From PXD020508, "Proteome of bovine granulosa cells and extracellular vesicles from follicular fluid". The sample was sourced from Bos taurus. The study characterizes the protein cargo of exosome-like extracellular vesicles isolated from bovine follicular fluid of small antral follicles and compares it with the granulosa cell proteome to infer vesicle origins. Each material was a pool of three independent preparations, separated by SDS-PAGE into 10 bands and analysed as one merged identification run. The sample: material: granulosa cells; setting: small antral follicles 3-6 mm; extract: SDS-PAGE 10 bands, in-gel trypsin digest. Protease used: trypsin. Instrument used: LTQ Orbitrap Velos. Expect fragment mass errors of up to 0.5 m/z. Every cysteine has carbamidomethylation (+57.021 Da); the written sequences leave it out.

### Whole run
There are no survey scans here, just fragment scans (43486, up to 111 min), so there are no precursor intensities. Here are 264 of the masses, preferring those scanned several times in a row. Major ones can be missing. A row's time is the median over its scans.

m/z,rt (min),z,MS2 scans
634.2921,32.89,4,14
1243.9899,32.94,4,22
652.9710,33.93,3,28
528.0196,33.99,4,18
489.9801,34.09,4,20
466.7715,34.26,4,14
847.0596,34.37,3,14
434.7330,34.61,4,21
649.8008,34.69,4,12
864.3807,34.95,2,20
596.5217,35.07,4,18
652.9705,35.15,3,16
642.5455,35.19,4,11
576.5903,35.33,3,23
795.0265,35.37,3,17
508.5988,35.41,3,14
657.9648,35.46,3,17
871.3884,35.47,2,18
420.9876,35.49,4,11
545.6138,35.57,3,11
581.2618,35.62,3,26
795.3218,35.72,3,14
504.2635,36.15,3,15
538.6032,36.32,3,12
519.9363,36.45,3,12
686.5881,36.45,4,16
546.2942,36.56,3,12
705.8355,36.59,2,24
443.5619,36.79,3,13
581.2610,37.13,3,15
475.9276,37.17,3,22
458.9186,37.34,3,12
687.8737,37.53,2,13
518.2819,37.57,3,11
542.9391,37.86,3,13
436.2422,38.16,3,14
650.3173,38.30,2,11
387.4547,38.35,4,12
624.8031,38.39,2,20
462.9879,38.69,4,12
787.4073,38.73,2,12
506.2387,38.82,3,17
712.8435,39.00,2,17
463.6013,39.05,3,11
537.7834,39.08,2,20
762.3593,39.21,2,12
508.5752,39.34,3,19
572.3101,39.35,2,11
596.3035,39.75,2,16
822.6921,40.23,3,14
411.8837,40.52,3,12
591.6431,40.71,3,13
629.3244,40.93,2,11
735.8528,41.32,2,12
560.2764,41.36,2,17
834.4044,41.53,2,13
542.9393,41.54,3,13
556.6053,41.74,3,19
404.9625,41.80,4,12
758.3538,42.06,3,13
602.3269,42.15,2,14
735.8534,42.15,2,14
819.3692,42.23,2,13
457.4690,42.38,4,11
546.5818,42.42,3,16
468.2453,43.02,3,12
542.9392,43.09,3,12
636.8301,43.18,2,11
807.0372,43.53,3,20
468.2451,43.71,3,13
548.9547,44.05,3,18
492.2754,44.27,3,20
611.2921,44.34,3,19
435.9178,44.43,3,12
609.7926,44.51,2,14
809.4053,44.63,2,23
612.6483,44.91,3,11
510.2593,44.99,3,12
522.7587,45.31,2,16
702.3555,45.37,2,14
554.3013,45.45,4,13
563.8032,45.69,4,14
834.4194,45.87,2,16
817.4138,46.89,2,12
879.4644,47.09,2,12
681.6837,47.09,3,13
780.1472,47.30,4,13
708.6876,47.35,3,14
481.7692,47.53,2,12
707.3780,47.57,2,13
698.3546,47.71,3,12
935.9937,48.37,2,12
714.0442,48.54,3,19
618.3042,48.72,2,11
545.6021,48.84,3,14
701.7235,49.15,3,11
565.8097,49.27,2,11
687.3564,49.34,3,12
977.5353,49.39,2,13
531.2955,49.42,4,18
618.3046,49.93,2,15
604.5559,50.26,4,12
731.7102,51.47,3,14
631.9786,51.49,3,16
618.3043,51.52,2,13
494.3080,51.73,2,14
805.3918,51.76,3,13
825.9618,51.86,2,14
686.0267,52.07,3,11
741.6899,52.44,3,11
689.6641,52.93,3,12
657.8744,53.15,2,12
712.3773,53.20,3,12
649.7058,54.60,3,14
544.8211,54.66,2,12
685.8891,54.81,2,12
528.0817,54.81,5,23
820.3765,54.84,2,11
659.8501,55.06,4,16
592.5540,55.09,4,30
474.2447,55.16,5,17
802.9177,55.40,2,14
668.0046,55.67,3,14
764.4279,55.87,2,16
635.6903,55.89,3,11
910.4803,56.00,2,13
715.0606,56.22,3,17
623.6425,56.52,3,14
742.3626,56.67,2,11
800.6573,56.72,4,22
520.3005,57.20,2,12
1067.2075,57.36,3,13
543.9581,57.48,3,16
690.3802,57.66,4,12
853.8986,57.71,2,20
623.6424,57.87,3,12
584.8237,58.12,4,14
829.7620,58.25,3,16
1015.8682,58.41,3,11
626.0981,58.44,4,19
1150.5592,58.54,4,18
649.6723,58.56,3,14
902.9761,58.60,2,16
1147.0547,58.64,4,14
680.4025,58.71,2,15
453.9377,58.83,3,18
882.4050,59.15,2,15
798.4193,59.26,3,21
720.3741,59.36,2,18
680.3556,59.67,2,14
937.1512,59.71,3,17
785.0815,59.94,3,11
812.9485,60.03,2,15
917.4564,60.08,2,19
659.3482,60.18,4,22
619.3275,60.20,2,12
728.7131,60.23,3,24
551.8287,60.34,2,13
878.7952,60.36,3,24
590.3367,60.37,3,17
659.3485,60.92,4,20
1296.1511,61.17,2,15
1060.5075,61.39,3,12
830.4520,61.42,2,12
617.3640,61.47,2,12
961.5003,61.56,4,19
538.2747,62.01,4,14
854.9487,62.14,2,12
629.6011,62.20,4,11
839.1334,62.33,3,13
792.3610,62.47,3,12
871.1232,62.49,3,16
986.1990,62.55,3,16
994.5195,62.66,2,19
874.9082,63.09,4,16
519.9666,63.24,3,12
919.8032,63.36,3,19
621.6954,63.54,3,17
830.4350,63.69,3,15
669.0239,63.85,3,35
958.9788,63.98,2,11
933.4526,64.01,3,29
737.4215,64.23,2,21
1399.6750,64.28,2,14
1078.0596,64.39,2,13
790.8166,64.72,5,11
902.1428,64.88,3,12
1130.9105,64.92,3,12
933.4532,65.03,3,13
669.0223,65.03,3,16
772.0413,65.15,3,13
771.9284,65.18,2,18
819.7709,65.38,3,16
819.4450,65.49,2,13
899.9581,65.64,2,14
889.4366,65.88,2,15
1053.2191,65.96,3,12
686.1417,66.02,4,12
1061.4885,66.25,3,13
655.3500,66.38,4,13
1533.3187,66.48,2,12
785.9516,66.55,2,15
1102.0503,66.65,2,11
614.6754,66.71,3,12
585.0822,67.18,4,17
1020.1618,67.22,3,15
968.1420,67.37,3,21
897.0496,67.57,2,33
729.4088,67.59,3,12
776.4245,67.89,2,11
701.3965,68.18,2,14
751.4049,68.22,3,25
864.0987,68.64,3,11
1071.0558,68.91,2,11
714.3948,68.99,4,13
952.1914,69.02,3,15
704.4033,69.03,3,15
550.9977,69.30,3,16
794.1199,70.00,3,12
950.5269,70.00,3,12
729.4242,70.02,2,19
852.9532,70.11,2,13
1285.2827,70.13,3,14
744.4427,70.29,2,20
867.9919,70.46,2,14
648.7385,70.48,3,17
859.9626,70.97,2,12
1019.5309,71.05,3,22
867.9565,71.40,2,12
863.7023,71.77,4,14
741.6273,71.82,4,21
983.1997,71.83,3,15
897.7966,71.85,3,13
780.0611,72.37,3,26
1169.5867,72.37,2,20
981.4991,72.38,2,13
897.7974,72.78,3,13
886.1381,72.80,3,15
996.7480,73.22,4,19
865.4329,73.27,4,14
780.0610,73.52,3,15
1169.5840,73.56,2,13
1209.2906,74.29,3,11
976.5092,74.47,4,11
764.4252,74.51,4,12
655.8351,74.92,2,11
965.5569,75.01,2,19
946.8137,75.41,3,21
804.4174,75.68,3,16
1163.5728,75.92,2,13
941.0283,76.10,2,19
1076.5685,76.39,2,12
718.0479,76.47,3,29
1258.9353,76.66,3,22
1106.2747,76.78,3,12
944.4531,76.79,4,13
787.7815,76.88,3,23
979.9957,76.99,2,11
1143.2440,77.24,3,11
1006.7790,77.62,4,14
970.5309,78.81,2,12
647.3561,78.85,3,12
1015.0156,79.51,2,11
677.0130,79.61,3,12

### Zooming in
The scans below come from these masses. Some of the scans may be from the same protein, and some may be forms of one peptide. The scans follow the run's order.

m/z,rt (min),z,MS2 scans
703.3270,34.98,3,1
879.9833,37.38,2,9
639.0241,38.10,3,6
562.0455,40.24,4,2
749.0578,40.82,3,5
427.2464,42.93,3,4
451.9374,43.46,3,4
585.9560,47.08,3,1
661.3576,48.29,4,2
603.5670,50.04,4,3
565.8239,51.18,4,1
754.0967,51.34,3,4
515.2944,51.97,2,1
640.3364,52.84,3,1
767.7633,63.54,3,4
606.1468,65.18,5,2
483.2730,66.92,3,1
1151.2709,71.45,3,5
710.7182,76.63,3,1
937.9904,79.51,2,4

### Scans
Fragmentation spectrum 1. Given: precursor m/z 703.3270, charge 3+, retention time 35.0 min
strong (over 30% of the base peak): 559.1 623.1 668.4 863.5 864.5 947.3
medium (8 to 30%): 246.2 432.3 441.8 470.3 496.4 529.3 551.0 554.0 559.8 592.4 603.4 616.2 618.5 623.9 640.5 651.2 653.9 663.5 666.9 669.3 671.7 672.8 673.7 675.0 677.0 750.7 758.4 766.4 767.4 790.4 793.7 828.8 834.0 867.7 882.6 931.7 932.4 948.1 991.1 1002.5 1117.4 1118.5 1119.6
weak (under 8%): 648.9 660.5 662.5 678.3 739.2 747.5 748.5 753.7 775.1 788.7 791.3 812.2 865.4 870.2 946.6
Explained peaks:
  246.2 y(2) +AR
  603.4 y(5) +IDE
  766.4 y(6) +Y
  863.5 y(7) +P
  432.3 y(7)²⁺
  496.4 y(8)²⁺ +K
  554.0 y(9)²⁺ +D
  618.5 y(10)²⁺ +E
  666.9 y(11)²⁺ +P
  790.4 y(13)²⁺ +CS
  529.3 b(4)
  1002.5 b(8)
  1117.4 b(9) +D
  559.1 b(9)²⁺
  623.1 b(10)²⁺ +K
  671.7 b(11)²⁺ +P
  753.7 b(12)²⁺ +Y
  867.7 b(14)²⁺ +ID
  758.4 b(6)-H2O
  864.5 y(7) 13C
  1118.5 b(9) 13C
Assignment: KREDCSPEDKPYIDEAR, almost certain, 99%
Source protein: Carboxymethylenebutenolidase homolog (CMBL, F1N2I5)

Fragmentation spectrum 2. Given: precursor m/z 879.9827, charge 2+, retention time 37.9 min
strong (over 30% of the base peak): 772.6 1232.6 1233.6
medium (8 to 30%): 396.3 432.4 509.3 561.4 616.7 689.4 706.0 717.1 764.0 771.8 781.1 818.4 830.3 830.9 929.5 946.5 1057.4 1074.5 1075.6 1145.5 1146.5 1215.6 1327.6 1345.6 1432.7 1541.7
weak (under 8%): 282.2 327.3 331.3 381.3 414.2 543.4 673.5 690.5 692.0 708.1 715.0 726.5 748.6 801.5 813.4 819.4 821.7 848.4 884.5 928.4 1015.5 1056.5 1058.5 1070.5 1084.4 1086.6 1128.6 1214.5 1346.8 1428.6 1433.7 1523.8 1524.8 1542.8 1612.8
Explained peaks:
  331.3 y(3) +IAK
  432.4 y(4) +T
  561.4 y(5) +E
  689.4 y(6) +K
  818.4 y(7) +E
  946.5 y(8) +Q
  1074.5 y(9) +Q
  1145.5 y(10) +A
  1232.6 y(11) +S
  616.7 y(11)²⁺
  1345.6 y(12) +I
  673.5 y(12)²⁺
  1432.7 y(13) +S
  717.1 y(13)²⁺
  781.1 y(14)²⁺ +Q
  830.3 y(15)²⁺ +V
  327.3 b(3) +VVQ
  813.4 b(8)
  1070.5 b(10) +QE
  1327.6 b(12) +KE
  1428.6 b(13) +T
  1541.7 b(14) +I
  1612.8 b(15) +A
  801.5 y(7)-NH3
  928.4 y(8)-H2O
  929.5 y(8)-NH3
  1056.5 y(9)-H2O
  1057.4 y(9)-NH3
  1128.6 y(10)-NH3
  1214.5 y(11)-H2O
  1215.6 y(11)-NH3
  396.3 b(4)-H2O
  509.3 b(5)-H2O
  1523.8 b(14)-H2O
  771.8 y(14)-H2O²⁺ or b(14)²⁺
  690.5 y(6) 13C
  819.4 y(7) 13C
  1058.5 y(9)-NH3 13C
  1075.6 y(9) 13C
  1146.5 y(10) 13C
  1233.6 y(11) 13C
  1346.8 y(12) 13C
  1433.7 y(13) 13C
Assignment: VVQSISAQQEKETIAK, almost certain, 99%
Source protein: ATP synthase peripheral stalk subunit b, mitochondrial (ATP5PB, P13619)

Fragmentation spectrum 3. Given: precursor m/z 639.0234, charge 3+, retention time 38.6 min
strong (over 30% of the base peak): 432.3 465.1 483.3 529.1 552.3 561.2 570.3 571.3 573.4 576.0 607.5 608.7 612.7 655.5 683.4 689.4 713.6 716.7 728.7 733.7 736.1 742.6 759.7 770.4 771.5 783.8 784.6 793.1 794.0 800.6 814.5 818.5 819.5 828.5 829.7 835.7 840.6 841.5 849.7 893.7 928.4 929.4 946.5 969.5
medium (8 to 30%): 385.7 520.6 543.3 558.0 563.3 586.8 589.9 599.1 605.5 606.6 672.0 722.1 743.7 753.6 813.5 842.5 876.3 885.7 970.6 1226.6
Relative to scan 2, the neutral mass is about 156.10 Da heavier. The peaks in common include that scan's y(4), y(5), y(6), y(7) and y(8). Shifted by that mass: scan 2's b(3) to 483.3 (b(4) here), b(8) to 969.5 (b(9) here), b(10) to 1226.6 (b(11) here).
Explained peaks:
  432.3 y(4)
  561.2 y(5) +E
  689.4 y(6) +K
  818.5 y(7) +E
  946.5 y(8) +Q
  573.4 y(10)²⁺ +AQ
  483.3 b(4)
  570.3 b(5) +S
  683.4 b(6) +I
  770.4 b(7) +S
  385.7 b(7)²⁺
  841.5 b(8) +A
  969.5 b(9) +Q
  1226.6 b(11) +QE
  742.6 b(13)²⁺ +KE
  793.1 b(14)²⁺ +T
  849.7 b(15)²⁺ +I
  543.3 y(5)-H2O
  552.3 b(5)-H2O
  571.3 b(5) 13C
  819.5 y(7) 13C
  842.5 b(8) 13C
  970.6 b(9) 13C
Assignment: RVVQSISAQQEKETIAK, almost certain, 99%
Source protein: ATP synthase peripheral stalk subunit b, mitochondrial (ATP5PB, P13619)

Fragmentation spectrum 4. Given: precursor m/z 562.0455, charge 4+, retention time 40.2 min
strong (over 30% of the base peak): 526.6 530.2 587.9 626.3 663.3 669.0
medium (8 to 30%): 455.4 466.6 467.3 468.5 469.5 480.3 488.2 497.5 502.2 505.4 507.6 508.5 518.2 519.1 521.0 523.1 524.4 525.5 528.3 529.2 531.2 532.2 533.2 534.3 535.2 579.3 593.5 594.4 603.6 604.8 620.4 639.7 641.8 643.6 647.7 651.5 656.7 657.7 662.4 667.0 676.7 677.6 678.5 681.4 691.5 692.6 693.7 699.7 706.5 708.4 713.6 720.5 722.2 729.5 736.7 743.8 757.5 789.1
Explained peaks:
  530.2 y(4)
  593.5 y(10)²⁺
  789.1 y(13)²⁺ +DM[+15.9949]E
  526.6 y(13)³⁺
  587.9 y(15)³⁺ +AI
  626.3 y(16)³⁺ +D
  669.0 y(17)³⁺ +Q
Assignment: QIQDAIDM[+15.9949]EKSQQALVQKR, almost certain, 98%
Source protein: ATP synthase peripheral stalk subunit b, mitochondrial (ATP5PB, P13619)

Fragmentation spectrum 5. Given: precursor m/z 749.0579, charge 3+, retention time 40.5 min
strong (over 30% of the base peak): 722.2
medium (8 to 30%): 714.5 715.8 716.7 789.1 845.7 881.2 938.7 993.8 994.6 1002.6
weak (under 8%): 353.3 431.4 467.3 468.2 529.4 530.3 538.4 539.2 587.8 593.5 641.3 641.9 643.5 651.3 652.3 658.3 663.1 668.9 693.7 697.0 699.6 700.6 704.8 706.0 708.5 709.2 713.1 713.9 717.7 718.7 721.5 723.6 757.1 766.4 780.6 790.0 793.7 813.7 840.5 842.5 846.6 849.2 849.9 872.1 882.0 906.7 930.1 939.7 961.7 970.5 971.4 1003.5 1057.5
Same neutral mass as scan 4, in a different charge state and at about the same time. The peaks in common include scan 4's y(4), y(10)²⁺ and y(13)²⁺.
Explained peaks:
  431.4 y(3) +QKR
  530.3 y(4) +V
  643.5 y(5) +L
  714.5 y(6) +A
  842.5 y(7) +Q
  970.5 y(8) +Q
  1057.5 y(9) +S
  529.4 y(9)²⁺
  593.5 y(10)²⁺ +K
  789.1 y(13)²⁺ +DM[+15.9949]E
  845.7 y(14)²⁺ +I
  881.2 y(15)²⁺ +A
  938.7 y(16)²⁺ +D
  1002.6 y(17)²⁺ +Q
  722.2 y(12)-H2O²⁺
  993.8 y(17)-H2O²⁺
  467.3 b(4)-H2O
  468.2 b(4)-NH3
  971.4 y(8) 13C
Assignment: QIQDAIDM[+15.9949]EKSQQALVQKR, almost certain, 99%
Source protein: ATP synthase peripheral stalk subunit b, mitochondrial (ATP5PB, P13619)

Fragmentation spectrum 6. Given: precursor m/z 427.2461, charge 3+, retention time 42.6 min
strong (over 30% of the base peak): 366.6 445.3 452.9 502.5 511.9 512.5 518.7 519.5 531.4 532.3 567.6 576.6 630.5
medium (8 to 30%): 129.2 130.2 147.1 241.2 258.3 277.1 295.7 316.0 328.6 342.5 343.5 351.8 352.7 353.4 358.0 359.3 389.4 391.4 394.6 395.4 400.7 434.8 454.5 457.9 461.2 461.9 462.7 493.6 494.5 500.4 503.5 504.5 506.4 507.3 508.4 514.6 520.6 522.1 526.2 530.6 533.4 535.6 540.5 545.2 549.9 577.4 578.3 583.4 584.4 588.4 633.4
Explained peaks:
  147.1 y(1) +K
  531.4 y(5)
  630.5 y(6) +V
  316.0 y(6)²⁺
  511.9 y(9)²⁺ +TYK
  576.6 y(10)²⁺ +E
  258.3 b(2) +KE
  567.6 b(10)²⁺
  359.3 y(3) or b(3)
  532.3 y(5) 13C
Assignment: KETYKVGDVLK, almost certain, 99%
Source protein: Complement factor H (CFH, Q28085)

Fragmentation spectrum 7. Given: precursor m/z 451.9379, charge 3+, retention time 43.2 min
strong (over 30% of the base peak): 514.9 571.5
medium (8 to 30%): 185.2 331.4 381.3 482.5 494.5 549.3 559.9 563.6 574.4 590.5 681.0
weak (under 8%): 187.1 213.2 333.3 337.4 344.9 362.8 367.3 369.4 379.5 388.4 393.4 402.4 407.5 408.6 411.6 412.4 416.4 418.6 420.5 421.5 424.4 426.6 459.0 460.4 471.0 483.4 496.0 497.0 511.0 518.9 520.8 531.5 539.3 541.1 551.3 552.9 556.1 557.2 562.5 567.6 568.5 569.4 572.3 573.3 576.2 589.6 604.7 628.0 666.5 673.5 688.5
Explained peaks: -
Assignment: no confident match

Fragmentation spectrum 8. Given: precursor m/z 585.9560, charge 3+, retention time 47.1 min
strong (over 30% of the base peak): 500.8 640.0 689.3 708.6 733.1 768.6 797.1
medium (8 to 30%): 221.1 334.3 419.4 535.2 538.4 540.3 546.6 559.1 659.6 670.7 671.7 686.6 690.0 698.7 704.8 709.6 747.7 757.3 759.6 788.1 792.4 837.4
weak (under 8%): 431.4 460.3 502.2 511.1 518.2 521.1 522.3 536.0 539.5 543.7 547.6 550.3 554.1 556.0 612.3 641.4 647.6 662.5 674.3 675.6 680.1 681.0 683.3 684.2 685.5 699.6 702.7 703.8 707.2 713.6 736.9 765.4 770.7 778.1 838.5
Explained peaks:
  518.2 y(4)
  546.6 y(9)²⁺
  640.0 y(11)²⁺ +GE
  689.3 y(12)²⁺ +V
  733.1 y(13)²⁺ +S
  768.6 y(14)²⁺ +A
  797.1 y(15)²⁺ +G
  221.1 b(2) +YG
  535.2 b(6)
  788.1 y(15)-H2O²⁺
  759.6 y(6) or y(14)-H2O²⁺
Assignment: YGASVGEFADKLNEQK, almost certain, 99%
Source protein: ATP synthase peripheral stalk subunit b, mitochondrial (ATP5PB, P13619)

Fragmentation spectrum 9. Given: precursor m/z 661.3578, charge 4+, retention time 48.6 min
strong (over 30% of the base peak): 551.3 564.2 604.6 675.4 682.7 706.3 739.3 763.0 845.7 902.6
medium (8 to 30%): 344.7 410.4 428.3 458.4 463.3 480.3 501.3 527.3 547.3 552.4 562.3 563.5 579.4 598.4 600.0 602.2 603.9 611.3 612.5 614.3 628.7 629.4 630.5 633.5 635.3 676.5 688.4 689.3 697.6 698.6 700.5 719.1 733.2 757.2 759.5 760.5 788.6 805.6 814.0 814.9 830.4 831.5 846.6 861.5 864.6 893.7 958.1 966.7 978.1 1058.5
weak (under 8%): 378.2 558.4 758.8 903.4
Explained peaks:
  480.3 y(4)
  551.3 y(5) +A
  688.4 y(6) +H
  458.4 y(8)²⁺ +NL
  697.6 y(12)²⁺
  845.7 y(15)²⁺ +PQA
  564.2 y(15)³⁺
  902.6 y(16)²⁺ +N
  966.7 y(17)²⁺ +Q
  682.7 y(18)³⁺ +L
  1058.5 y(19)²⁺ +A
  706.3 y(19)³⁺
  739.3 y(20)³⁺ +V
  763.0 y(21)³⁺ +A
  428.3 b(4)
  527.3 b(5) +V
  598.4 b(6) +A
  864.6 b(16)²⁺
  978.1 b(18)²⁺ +NL
  463.3 y(4)-NH3 or b(13)³⁺
  552.4 y(5) 13C
  689.3 y(6) 13C
Assignment: IDKAVALQNPQAHVIENLHAAAYR, almost certain, 99%
Source protein: Cytochrome b-c1 complex subunit 2, mitochondrial (UQCRC2, P23004)

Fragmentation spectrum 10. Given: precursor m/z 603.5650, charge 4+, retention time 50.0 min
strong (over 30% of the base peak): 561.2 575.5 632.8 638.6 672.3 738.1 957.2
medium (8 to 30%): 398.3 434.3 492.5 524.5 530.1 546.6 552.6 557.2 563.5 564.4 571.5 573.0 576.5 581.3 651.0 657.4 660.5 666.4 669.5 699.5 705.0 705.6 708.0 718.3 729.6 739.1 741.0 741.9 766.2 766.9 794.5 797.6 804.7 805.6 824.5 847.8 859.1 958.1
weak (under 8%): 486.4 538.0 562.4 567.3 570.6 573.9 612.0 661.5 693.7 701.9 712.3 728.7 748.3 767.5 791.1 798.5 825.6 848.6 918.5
Explained peaks:
  434.3 y(4)
  581.3 y(5) +F
  718.3 y(6) +H
  612.0 y(10)²⁺
  669.5 y(11)²⁺ +D
  738.1 y(12)²⁺ +H
  794.5 y(13)²⁺ +L
  859.1 y(14)²⁺ +E
  957.2 y(16)²⁺ +PV
  638.6 y(16)³⁺
  672.3 y(17)³⁺ +T
  398.3 b(4)
  824.5 b(8)
  538.0 b(10)²⁺ +LH
  825.6 b(8) 13C
Assignment: IGKVTPVELHDYVQNHFTSAR, almost certain, 99%
Source protein: Cytochrome b-c1 complex subunit 2, mitochondrial (UQCRC2, P23004)

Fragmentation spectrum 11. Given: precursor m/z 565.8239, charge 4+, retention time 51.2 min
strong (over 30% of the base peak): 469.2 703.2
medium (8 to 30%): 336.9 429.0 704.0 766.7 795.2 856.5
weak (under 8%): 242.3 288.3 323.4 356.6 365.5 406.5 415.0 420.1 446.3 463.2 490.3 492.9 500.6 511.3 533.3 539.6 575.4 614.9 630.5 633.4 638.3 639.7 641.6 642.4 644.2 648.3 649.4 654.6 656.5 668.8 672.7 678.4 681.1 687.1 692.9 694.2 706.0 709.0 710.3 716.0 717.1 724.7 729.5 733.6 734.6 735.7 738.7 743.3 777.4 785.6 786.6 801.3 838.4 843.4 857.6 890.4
Explained peaks:
  446.3 y(4)
  575.4 y(5) +E
  336.9 y(6)²⁺ +P
  703.2 y(13)²⁺
  469.2 y(13)³⁺
  856.5 b(9)
  429.0 b(9)²⁺
  766.7 b(15)²⁺
  795.2 b(16)²⁺ +G
  857.6 b(9) 13C
Assignment: GQKVLDSGAPIRIPVGPETLGR, almost certain, 99%
Source protein: ATP synthase F(1) complex catalytic subunit beta, mitochondrial (ATP5F1B, P00829)

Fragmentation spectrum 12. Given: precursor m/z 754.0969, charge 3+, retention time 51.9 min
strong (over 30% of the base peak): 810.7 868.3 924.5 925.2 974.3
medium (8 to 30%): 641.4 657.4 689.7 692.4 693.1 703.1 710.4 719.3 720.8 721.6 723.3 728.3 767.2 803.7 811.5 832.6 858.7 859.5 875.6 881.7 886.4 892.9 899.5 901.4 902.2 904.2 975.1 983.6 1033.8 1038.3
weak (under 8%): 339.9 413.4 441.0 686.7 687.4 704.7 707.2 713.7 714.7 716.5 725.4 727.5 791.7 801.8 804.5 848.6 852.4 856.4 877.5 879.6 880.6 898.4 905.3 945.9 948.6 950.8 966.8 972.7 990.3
Explained peaks:
  925.2 y(9)
  1038.3 y(10) +I
  703.1 y(13)²⁺ +PIR
  810.7 y(16)²⁺ +SGA
  868.3 y(17)²⁺ +D
  924.5 y(18)²⁺ +L
  974.3 y(19)²⁺ +V
  692.4 y(20)³⁺ +K
  728.3 b(7)
  856.4 b(9) +GA
  767.2 b(8)-H2O or y(15)²⁺
Assignment: GQKVLDSGAPIRIPVGPETLGR, highly likely, 90%
Source protein: ATP synthase F(1) complex catalytic subunit beta, mitochondrial (ATP5F1B, P00829)

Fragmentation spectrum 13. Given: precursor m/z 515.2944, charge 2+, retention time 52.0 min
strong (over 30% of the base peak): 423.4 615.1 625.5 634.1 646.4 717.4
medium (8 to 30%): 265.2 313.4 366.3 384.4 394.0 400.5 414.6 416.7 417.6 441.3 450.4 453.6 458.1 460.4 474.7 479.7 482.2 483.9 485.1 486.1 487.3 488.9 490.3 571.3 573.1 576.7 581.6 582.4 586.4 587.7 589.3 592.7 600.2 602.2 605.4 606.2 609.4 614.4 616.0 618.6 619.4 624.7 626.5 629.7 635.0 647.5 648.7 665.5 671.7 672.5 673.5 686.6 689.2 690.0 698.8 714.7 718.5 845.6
Explained peaks:
  717.4 y(6)
  845.6 y(7) +Q
  423.4 y(7)²⁺
  313.4 b(3) +ALQ
  400.5 b(4) +S
  671.7 b(6) +DR
  718.5 y(6) 13C
Assignment: ALQSDRLAR, about even, 45%
Source protein: KAT8 regulatory NSL complex subunit 3 (KANSL3, A0A3Q1MTI0), if the peptide is right

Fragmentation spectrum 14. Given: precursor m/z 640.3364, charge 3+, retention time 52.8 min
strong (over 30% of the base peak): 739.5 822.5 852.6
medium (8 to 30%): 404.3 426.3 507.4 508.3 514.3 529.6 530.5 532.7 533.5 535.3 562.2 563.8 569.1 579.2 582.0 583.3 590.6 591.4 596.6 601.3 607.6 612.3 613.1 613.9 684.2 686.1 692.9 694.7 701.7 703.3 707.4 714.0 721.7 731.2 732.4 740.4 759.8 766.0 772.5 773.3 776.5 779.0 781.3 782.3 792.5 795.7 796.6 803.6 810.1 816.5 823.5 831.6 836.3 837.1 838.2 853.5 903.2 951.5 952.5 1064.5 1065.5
Explained peaks:
  514.3 y(4)
  739.5 y(6) +PQ
  796.6 y(7) +G
  692.9 y(12)²⁺
  535.3 b(4)
  562.2 b(9)²⁺
  703.3 b(12)²⁺ +GPQ
  759.8 b(13)²⁺ +L
  816.5 b(14)²⁺ +I
  740.4 y(6) 13C
Assignment: HFHIPTM[+15.9949]ENGPQLILR, highly likely, 90%
Source protein: Branched-chain-amino-acid aminotransferase, mitochondrial (BCAT2, Q5EA40)

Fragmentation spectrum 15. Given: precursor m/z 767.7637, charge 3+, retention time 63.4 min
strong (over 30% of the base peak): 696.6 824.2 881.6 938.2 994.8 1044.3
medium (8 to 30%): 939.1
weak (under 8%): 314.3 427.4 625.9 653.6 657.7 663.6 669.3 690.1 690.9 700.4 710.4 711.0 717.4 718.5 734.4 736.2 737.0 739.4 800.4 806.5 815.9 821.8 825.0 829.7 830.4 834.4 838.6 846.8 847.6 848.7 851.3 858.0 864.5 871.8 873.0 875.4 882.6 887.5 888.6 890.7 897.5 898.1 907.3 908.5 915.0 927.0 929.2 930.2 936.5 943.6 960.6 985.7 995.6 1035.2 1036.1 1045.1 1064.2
Explained peaks:
  669.3 y(5)
  806.5 y(6) +H
  824.2 y(13)²⁺
  881.6 y(14)²⁺ +D
  938.2 y(15)²⁺ +L
  994.8 y(16)²⁺ +L
  1044.3 y(17)²⁺ +V
  696.6 y(17)³⁺
  314.3 b(3) +TLV
  427.4 b(4) +L
Assignment: TLVLLDNLNLRETHSLFFR, almost certain, 99%
Source protein: Dolichyl-diphosphooligosaccharide--protein glycosyltransferase 48 kDa subunit (DDOST, A6QPY0)

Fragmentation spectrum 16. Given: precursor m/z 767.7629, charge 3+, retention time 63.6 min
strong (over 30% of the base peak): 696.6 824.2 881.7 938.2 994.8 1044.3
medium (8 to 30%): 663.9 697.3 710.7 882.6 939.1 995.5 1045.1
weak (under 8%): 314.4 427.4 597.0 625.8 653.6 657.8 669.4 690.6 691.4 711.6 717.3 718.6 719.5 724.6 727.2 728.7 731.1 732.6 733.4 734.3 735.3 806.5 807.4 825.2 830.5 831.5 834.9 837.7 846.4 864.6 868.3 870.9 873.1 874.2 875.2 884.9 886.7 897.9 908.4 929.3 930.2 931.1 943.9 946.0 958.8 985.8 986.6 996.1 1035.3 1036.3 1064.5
The same precursor as scan 15 and at about the same time. Shared peaks include that scan's y(5), y(6), y(13)²⁺, y(14)²⁺, y(15)²⁺, y(16)²⁺, y(17)²⁺ and y(17)³⁺.
Explained peaks:
  669.4 y(5)
  806.5 y(6) +H
  597.0 y(9)²⁺ +RET
  710.7 y(11)²⁺ +NL
  824.2 y(13)²⁺ +NL
  881.7 y(14)²⁺ +D
  938.2 y(15)²⁺ +L
  994.8 y(16)²⁺ +L
  663.9 y(16)³⁺
  1044.3 y(17)²⁺ +V
  696.6 y(17)³⁺
  427.4 b(4)
Assignment: TLVLLDNLNLRETHSLFFR, almost certain, 99%
Source protein: Dolichyl-diphosphooligosaccharide--protein glycosyltransferase 48 kDa subunit (DDOST, A6QPY0)

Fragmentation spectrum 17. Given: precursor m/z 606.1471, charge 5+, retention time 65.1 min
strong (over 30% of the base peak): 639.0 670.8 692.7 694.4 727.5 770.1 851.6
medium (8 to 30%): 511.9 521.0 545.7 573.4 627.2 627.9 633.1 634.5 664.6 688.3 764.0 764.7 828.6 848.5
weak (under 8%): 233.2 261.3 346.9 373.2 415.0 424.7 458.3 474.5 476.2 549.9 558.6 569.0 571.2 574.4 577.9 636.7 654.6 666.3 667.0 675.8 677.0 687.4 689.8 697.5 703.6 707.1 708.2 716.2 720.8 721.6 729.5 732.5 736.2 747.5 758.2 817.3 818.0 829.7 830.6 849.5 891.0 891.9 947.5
Explained peaks:
  828.6 y(7)
  521.0 y(9)²⁺ +LV
  511.9 y(14)³⁺
  545.7 y(15)³⁺ +T
  670.8 y(18)³⁺ +EVF
  694.4 y(19)³⁺ +A
  727.5 y(20)³⁺ +V
  770.1 y(21)³⁺ +Q
  851.6 y(23)³⁺ +PF
  261.3 b(2) +FL
  476.2 b(4) +SQ
  573.4 b(5) +P
  848.5 b(7) +FQ
  947.5 b(8) +V
  664.6 y(18)-H2O³⁺
  764.0 y(21)-H2O³⁺
  233.2 a(2)
  574.4 b(5) 13C
  829.7 y(7) 13C
  849.5 b(7) 13C
Assignment: FLSQPFQVAEVFTGHLGKLVPLKETIK, almost certain, 99%
Source protein: ATP synthase F(1) complex catalytic subunit beta, mitochondrial (ATP5F1B, P00829)

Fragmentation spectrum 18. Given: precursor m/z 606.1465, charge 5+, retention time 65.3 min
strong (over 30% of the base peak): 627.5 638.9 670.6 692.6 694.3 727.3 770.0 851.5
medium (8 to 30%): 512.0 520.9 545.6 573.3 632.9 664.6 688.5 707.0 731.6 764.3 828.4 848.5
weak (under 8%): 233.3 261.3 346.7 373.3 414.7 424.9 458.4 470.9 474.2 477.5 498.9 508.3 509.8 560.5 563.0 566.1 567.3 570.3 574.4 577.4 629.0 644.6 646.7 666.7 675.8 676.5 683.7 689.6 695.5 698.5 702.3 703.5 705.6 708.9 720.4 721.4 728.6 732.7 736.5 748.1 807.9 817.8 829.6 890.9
The same precursor as scan 17 and at about the same time. The peaks in common include that scan's y(9)²⁺, y(14)³⁺, y(15)³⁺, y(18)³⁺, y(19)³⁺, y(20)³⁺, y(21)³⁺ and y(23)³⁺.
Explained peaks:
  731.6 y(6)
  828.4 y(7) +P
  520.9 y(9)²⁺ +LV
  512.0 y(14)³⁺
  545.6 y(15)³⁺ +T
  627.5 y(17)³⁺ +VF
  670.6 y(18)³⁺ +E
  694.3 y(19)³⁺ +A
  727.3 y(20)³⁺ +V
  770.0 y(21)³⁺ +Q
  851.5 y(23)³⁺ +PF
  261.3 b(2) +FL
  573.3 b(5) +SQP
  720.4 b(6) +F
  848.5 b(7) +Q
  664.6 y(18)-H2O³⁺
  574.4 b(5) 13C
  829.6 y(7) 13C
Assignment: FLSQPFQVAEVFTGHLGKLVPLKETIK, almost certain, 99%
Source protein: ATP synthase F(1) complex catalytic subunit beta, mitochondrial (ATP5F1B, P00829)

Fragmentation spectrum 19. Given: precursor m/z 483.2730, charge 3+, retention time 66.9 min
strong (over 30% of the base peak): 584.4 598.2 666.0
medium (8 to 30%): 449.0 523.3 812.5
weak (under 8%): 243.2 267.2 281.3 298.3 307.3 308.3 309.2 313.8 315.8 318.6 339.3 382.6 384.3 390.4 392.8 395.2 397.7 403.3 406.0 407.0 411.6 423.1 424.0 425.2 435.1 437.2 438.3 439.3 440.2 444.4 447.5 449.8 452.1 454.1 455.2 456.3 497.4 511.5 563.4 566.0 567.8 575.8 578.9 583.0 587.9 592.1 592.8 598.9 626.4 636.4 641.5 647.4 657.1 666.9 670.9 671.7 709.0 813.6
Explained peaks:
  281.3 y(2) +YV
  523.3 y(4) +NK
  636.4 y(5) +L
  384.3 b(3) +RNL
  497.4 b(4) +L
  626.4 b(5) +E
  812.5 b(6) +W
  584.4 b(9)²⁺ +LNK
  666.0 b(10)²⁺ +Y
  813.6 b(6) 13C
Assignment: RNLLEWLNKYV, almost certain, 99%
Source protein: Carboxymethylenebutenolidase homolog (CMBL, F1N2I5)

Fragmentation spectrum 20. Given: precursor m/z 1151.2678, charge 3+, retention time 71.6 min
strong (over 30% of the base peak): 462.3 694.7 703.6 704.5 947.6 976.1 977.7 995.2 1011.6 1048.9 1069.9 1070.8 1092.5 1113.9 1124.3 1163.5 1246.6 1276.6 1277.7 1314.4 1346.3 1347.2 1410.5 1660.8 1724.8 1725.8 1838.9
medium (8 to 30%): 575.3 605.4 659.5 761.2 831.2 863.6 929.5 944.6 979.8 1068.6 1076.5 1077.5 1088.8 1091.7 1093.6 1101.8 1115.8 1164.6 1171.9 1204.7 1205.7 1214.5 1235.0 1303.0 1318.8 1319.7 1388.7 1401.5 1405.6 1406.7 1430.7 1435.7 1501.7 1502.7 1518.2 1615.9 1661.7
Explained peaks:
  462.3 y(4)
  575.3 y(5) +L
  947.6 y(8) +EDK
  1076.5 y(9) +E
  1163.5 y(10) +S
  1276.6 y(11) +L
  1405.6 y(12) +E
  1724.8 y(15) +GM[+15.9949]D
  976.1 y(17)²⁺ +IL
  1011.6 y(18)²⁺ +A
  1124.3 y(20)²⁺ +II
  1303.0 y(23)²⁺ +LQD
  1346.3 y(24)²⁺ +S
  1410.5 y(25)²⁺ +K
  995.2 y(26)³⁺ +Y
  1113.9 y(29)³⁺ +LQD
  1204.7 b(10)
  659.5 b(11)²⁺ +I
  1501.7 b(13) +IA
  1088.8 b(19)²⁺
  929.5 y(8)-H2O
  1388.7 y(12)-NH3
  1115.8 y(20)-H2O²⁺
  944.6 b(8)-NH3
  605.4 a(5)
  703.6 y(6) or y(12)²⁺
  761.2 y(13)²⁺ or b(6)
  1077.5 y(9) 13C
  1164.6 y(10) 13C
  1277.7 y(11) 13C
  1406.7 y(12) 13C
  1502.7 b(13) 13C
  1725.8 y(15) 13C
Assignment: ILQDYKSLQDIIAILGM[+15.9949]DELSEEDKLTVSR, almost certain, 99%
Source protein: ATP synthase F(1) complex catalytic subunit beta, mitochondrial (ATP5F1B, P00829)

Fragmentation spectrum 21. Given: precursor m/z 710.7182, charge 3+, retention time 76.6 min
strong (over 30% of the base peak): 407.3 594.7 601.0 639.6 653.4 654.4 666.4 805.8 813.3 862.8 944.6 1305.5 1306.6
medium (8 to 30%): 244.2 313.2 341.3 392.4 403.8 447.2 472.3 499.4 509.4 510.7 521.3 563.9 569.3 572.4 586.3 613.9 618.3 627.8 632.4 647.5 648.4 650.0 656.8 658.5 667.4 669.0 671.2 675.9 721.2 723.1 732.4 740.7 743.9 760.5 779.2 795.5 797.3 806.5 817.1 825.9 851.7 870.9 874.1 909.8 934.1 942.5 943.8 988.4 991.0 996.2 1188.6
Explained peaks:
  244.2 y(2) +PK
  407.3 y(3) +Y
  795.5 y(6) +QFL
  942.5 y(7) +F
  723.1 y(11)²⁺
  392.4 b(7)²⁺
  521.3 b(9)²⁺ +EE
  1188.6 b(10) +F
  594.7 b(10)²⁺
  732.4 b(12)²⁺ +FQ
  805.8 b(13)²⁺ +F
  862.8 b(14)²⁺ +L
  943.8 b(15)²⁺ +Y
  601.0 y(9)-H2O²⁺
  658.5 a(6)
Assignment: VRFGLIPEEFFQFLYPK, more likely than not, 80%; VRFGLLPEEFFQFLYPK, less likely, 20%
These differ only by I and L, which have the same mass.
Source protein: ATP synthase peripheral stalk subunit b, mitochondrial (ATP5PB, P13619)

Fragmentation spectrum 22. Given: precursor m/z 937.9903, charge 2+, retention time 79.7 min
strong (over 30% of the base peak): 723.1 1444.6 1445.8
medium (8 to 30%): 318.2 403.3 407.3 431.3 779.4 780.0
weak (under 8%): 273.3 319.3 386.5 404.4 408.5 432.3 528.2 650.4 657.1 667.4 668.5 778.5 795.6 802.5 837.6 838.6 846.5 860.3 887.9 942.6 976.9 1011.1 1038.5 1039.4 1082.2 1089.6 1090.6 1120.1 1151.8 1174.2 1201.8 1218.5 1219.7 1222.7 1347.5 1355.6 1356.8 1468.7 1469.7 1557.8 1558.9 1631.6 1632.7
Explained peaks:
  407.3 y(3) +YPK
  667.4 y(5) +FL
  795.6 y(6) +Q
  942.6 y(7) +F
  1089.6 y(8) +F
  1444.6 y(11) +PEE
  723.1 y(11)²⁺
  779.4 y(12)²⁺ +I
  318.2 b(3) +FGL
  431.3 b(4) +I
  1468.7 b(12)
  778.5 y(6)-NH3
  403.3 a(4)
  432.3 b(4) 13C
  668.5 y(5) 13C
  1090.6 y(8) 13C
  1445.8 y(11) 13C
  1469.7 b(12) 13C
Assignment: FGLIPEEFFQFLYPK, more likely than not, 80%; FGLLPEEFFQFLYPK, less likely, 20%
These differ only by I and L, which have the same mass.
Source protein: ATP synthase peripheral stalk subunit b, mitochondrial (ATP5PB, P13619)

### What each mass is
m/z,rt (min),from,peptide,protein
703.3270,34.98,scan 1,KREDCSPEDKPYIDEAR,CMBL
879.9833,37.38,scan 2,VVQSISAQQEKETIAK,ATP5PB
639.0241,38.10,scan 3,RVVQSISAQQEKETIAK,ATP5PB
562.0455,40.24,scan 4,QIQDAIDM[+15.9949]EKSQQALVQKR,ATP5PB
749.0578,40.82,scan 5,QIQDAIDM[+15.9949]EKSQQALVQKR,ATP5PB
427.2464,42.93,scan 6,KETYKVGDVLK,CFH
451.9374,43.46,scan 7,not assigned,-
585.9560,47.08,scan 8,YGASVGEFADKLNEQK,ATP5PB
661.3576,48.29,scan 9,IDKAVALQNPQAHVIENLHAAAYR,UQCRC2
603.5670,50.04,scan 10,IGKVTPVELHDYVQNHFTSAR,UQCRC2
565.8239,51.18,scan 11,GQKVLDSGAPIRIPVGPETLGR,ATP5F1B
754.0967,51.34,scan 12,GQKVLDSGAPIRIPVGPETLGR,ATP5F1B
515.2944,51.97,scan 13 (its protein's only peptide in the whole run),ALQSDRLAR (only a guess),"KANSL3, if the peptide is right (rests on one peptide)"
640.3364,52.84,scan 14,HFHIPTM[+15.9949]ENGPQLILR,BCAT2
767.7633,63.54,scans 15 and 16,TLVLLDNLNLRETHSLFFR,DDOST
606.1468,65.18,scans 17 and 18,FLSQPFQVAEVFTGHLGKLVPLKETIK,ATP5F1B
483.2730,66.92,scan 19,RNLLEWLNKYV,CMBL
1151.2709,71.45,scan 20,ILQDYKSLQDIIAILGM[+15.9949]DELSEEDKLTVSR,ATP5F1B
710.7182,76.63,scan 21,VRFGLIPEEFFQFLYPK (I or L uncertain),ATP5PB
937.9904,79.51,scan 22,FGLIPEEFFQFLYPK (I or L uncertain),ATP5PB

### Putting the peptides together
- Scans 1 and 19: 2 peptides of Carboxymethylenebutenolidase homolog (CMBL, F1N2I5). These scans cover residues 218-245 of its 245 residues.
- Scans 2, 3, 4, 5, 8, 21 and 22: 6 peptides of ATP synthase peripheral stalk subunit b, mitochondrial (ATP5PB, P13619). These scans cover residues 54-70, 116-131, 145-163 and 222-238 of its 256 residues.
- Scans 9 and 10: 2 peptides of Cytochrome b-c1 complex subunit 2, mitochondrial (UQCRC2, P23004). These scans cover residues 160-183 and 197-217 of its 453 residues.
- Scans 11, 12, 17, 18 and 20: 3 peptides of ATP synthase F(1) complex catalytic subunit beta, mitochondrial (ATP5F1B, P00829). These scans cover residues 122-143, 427-456 and 463-489 of its 528 residues.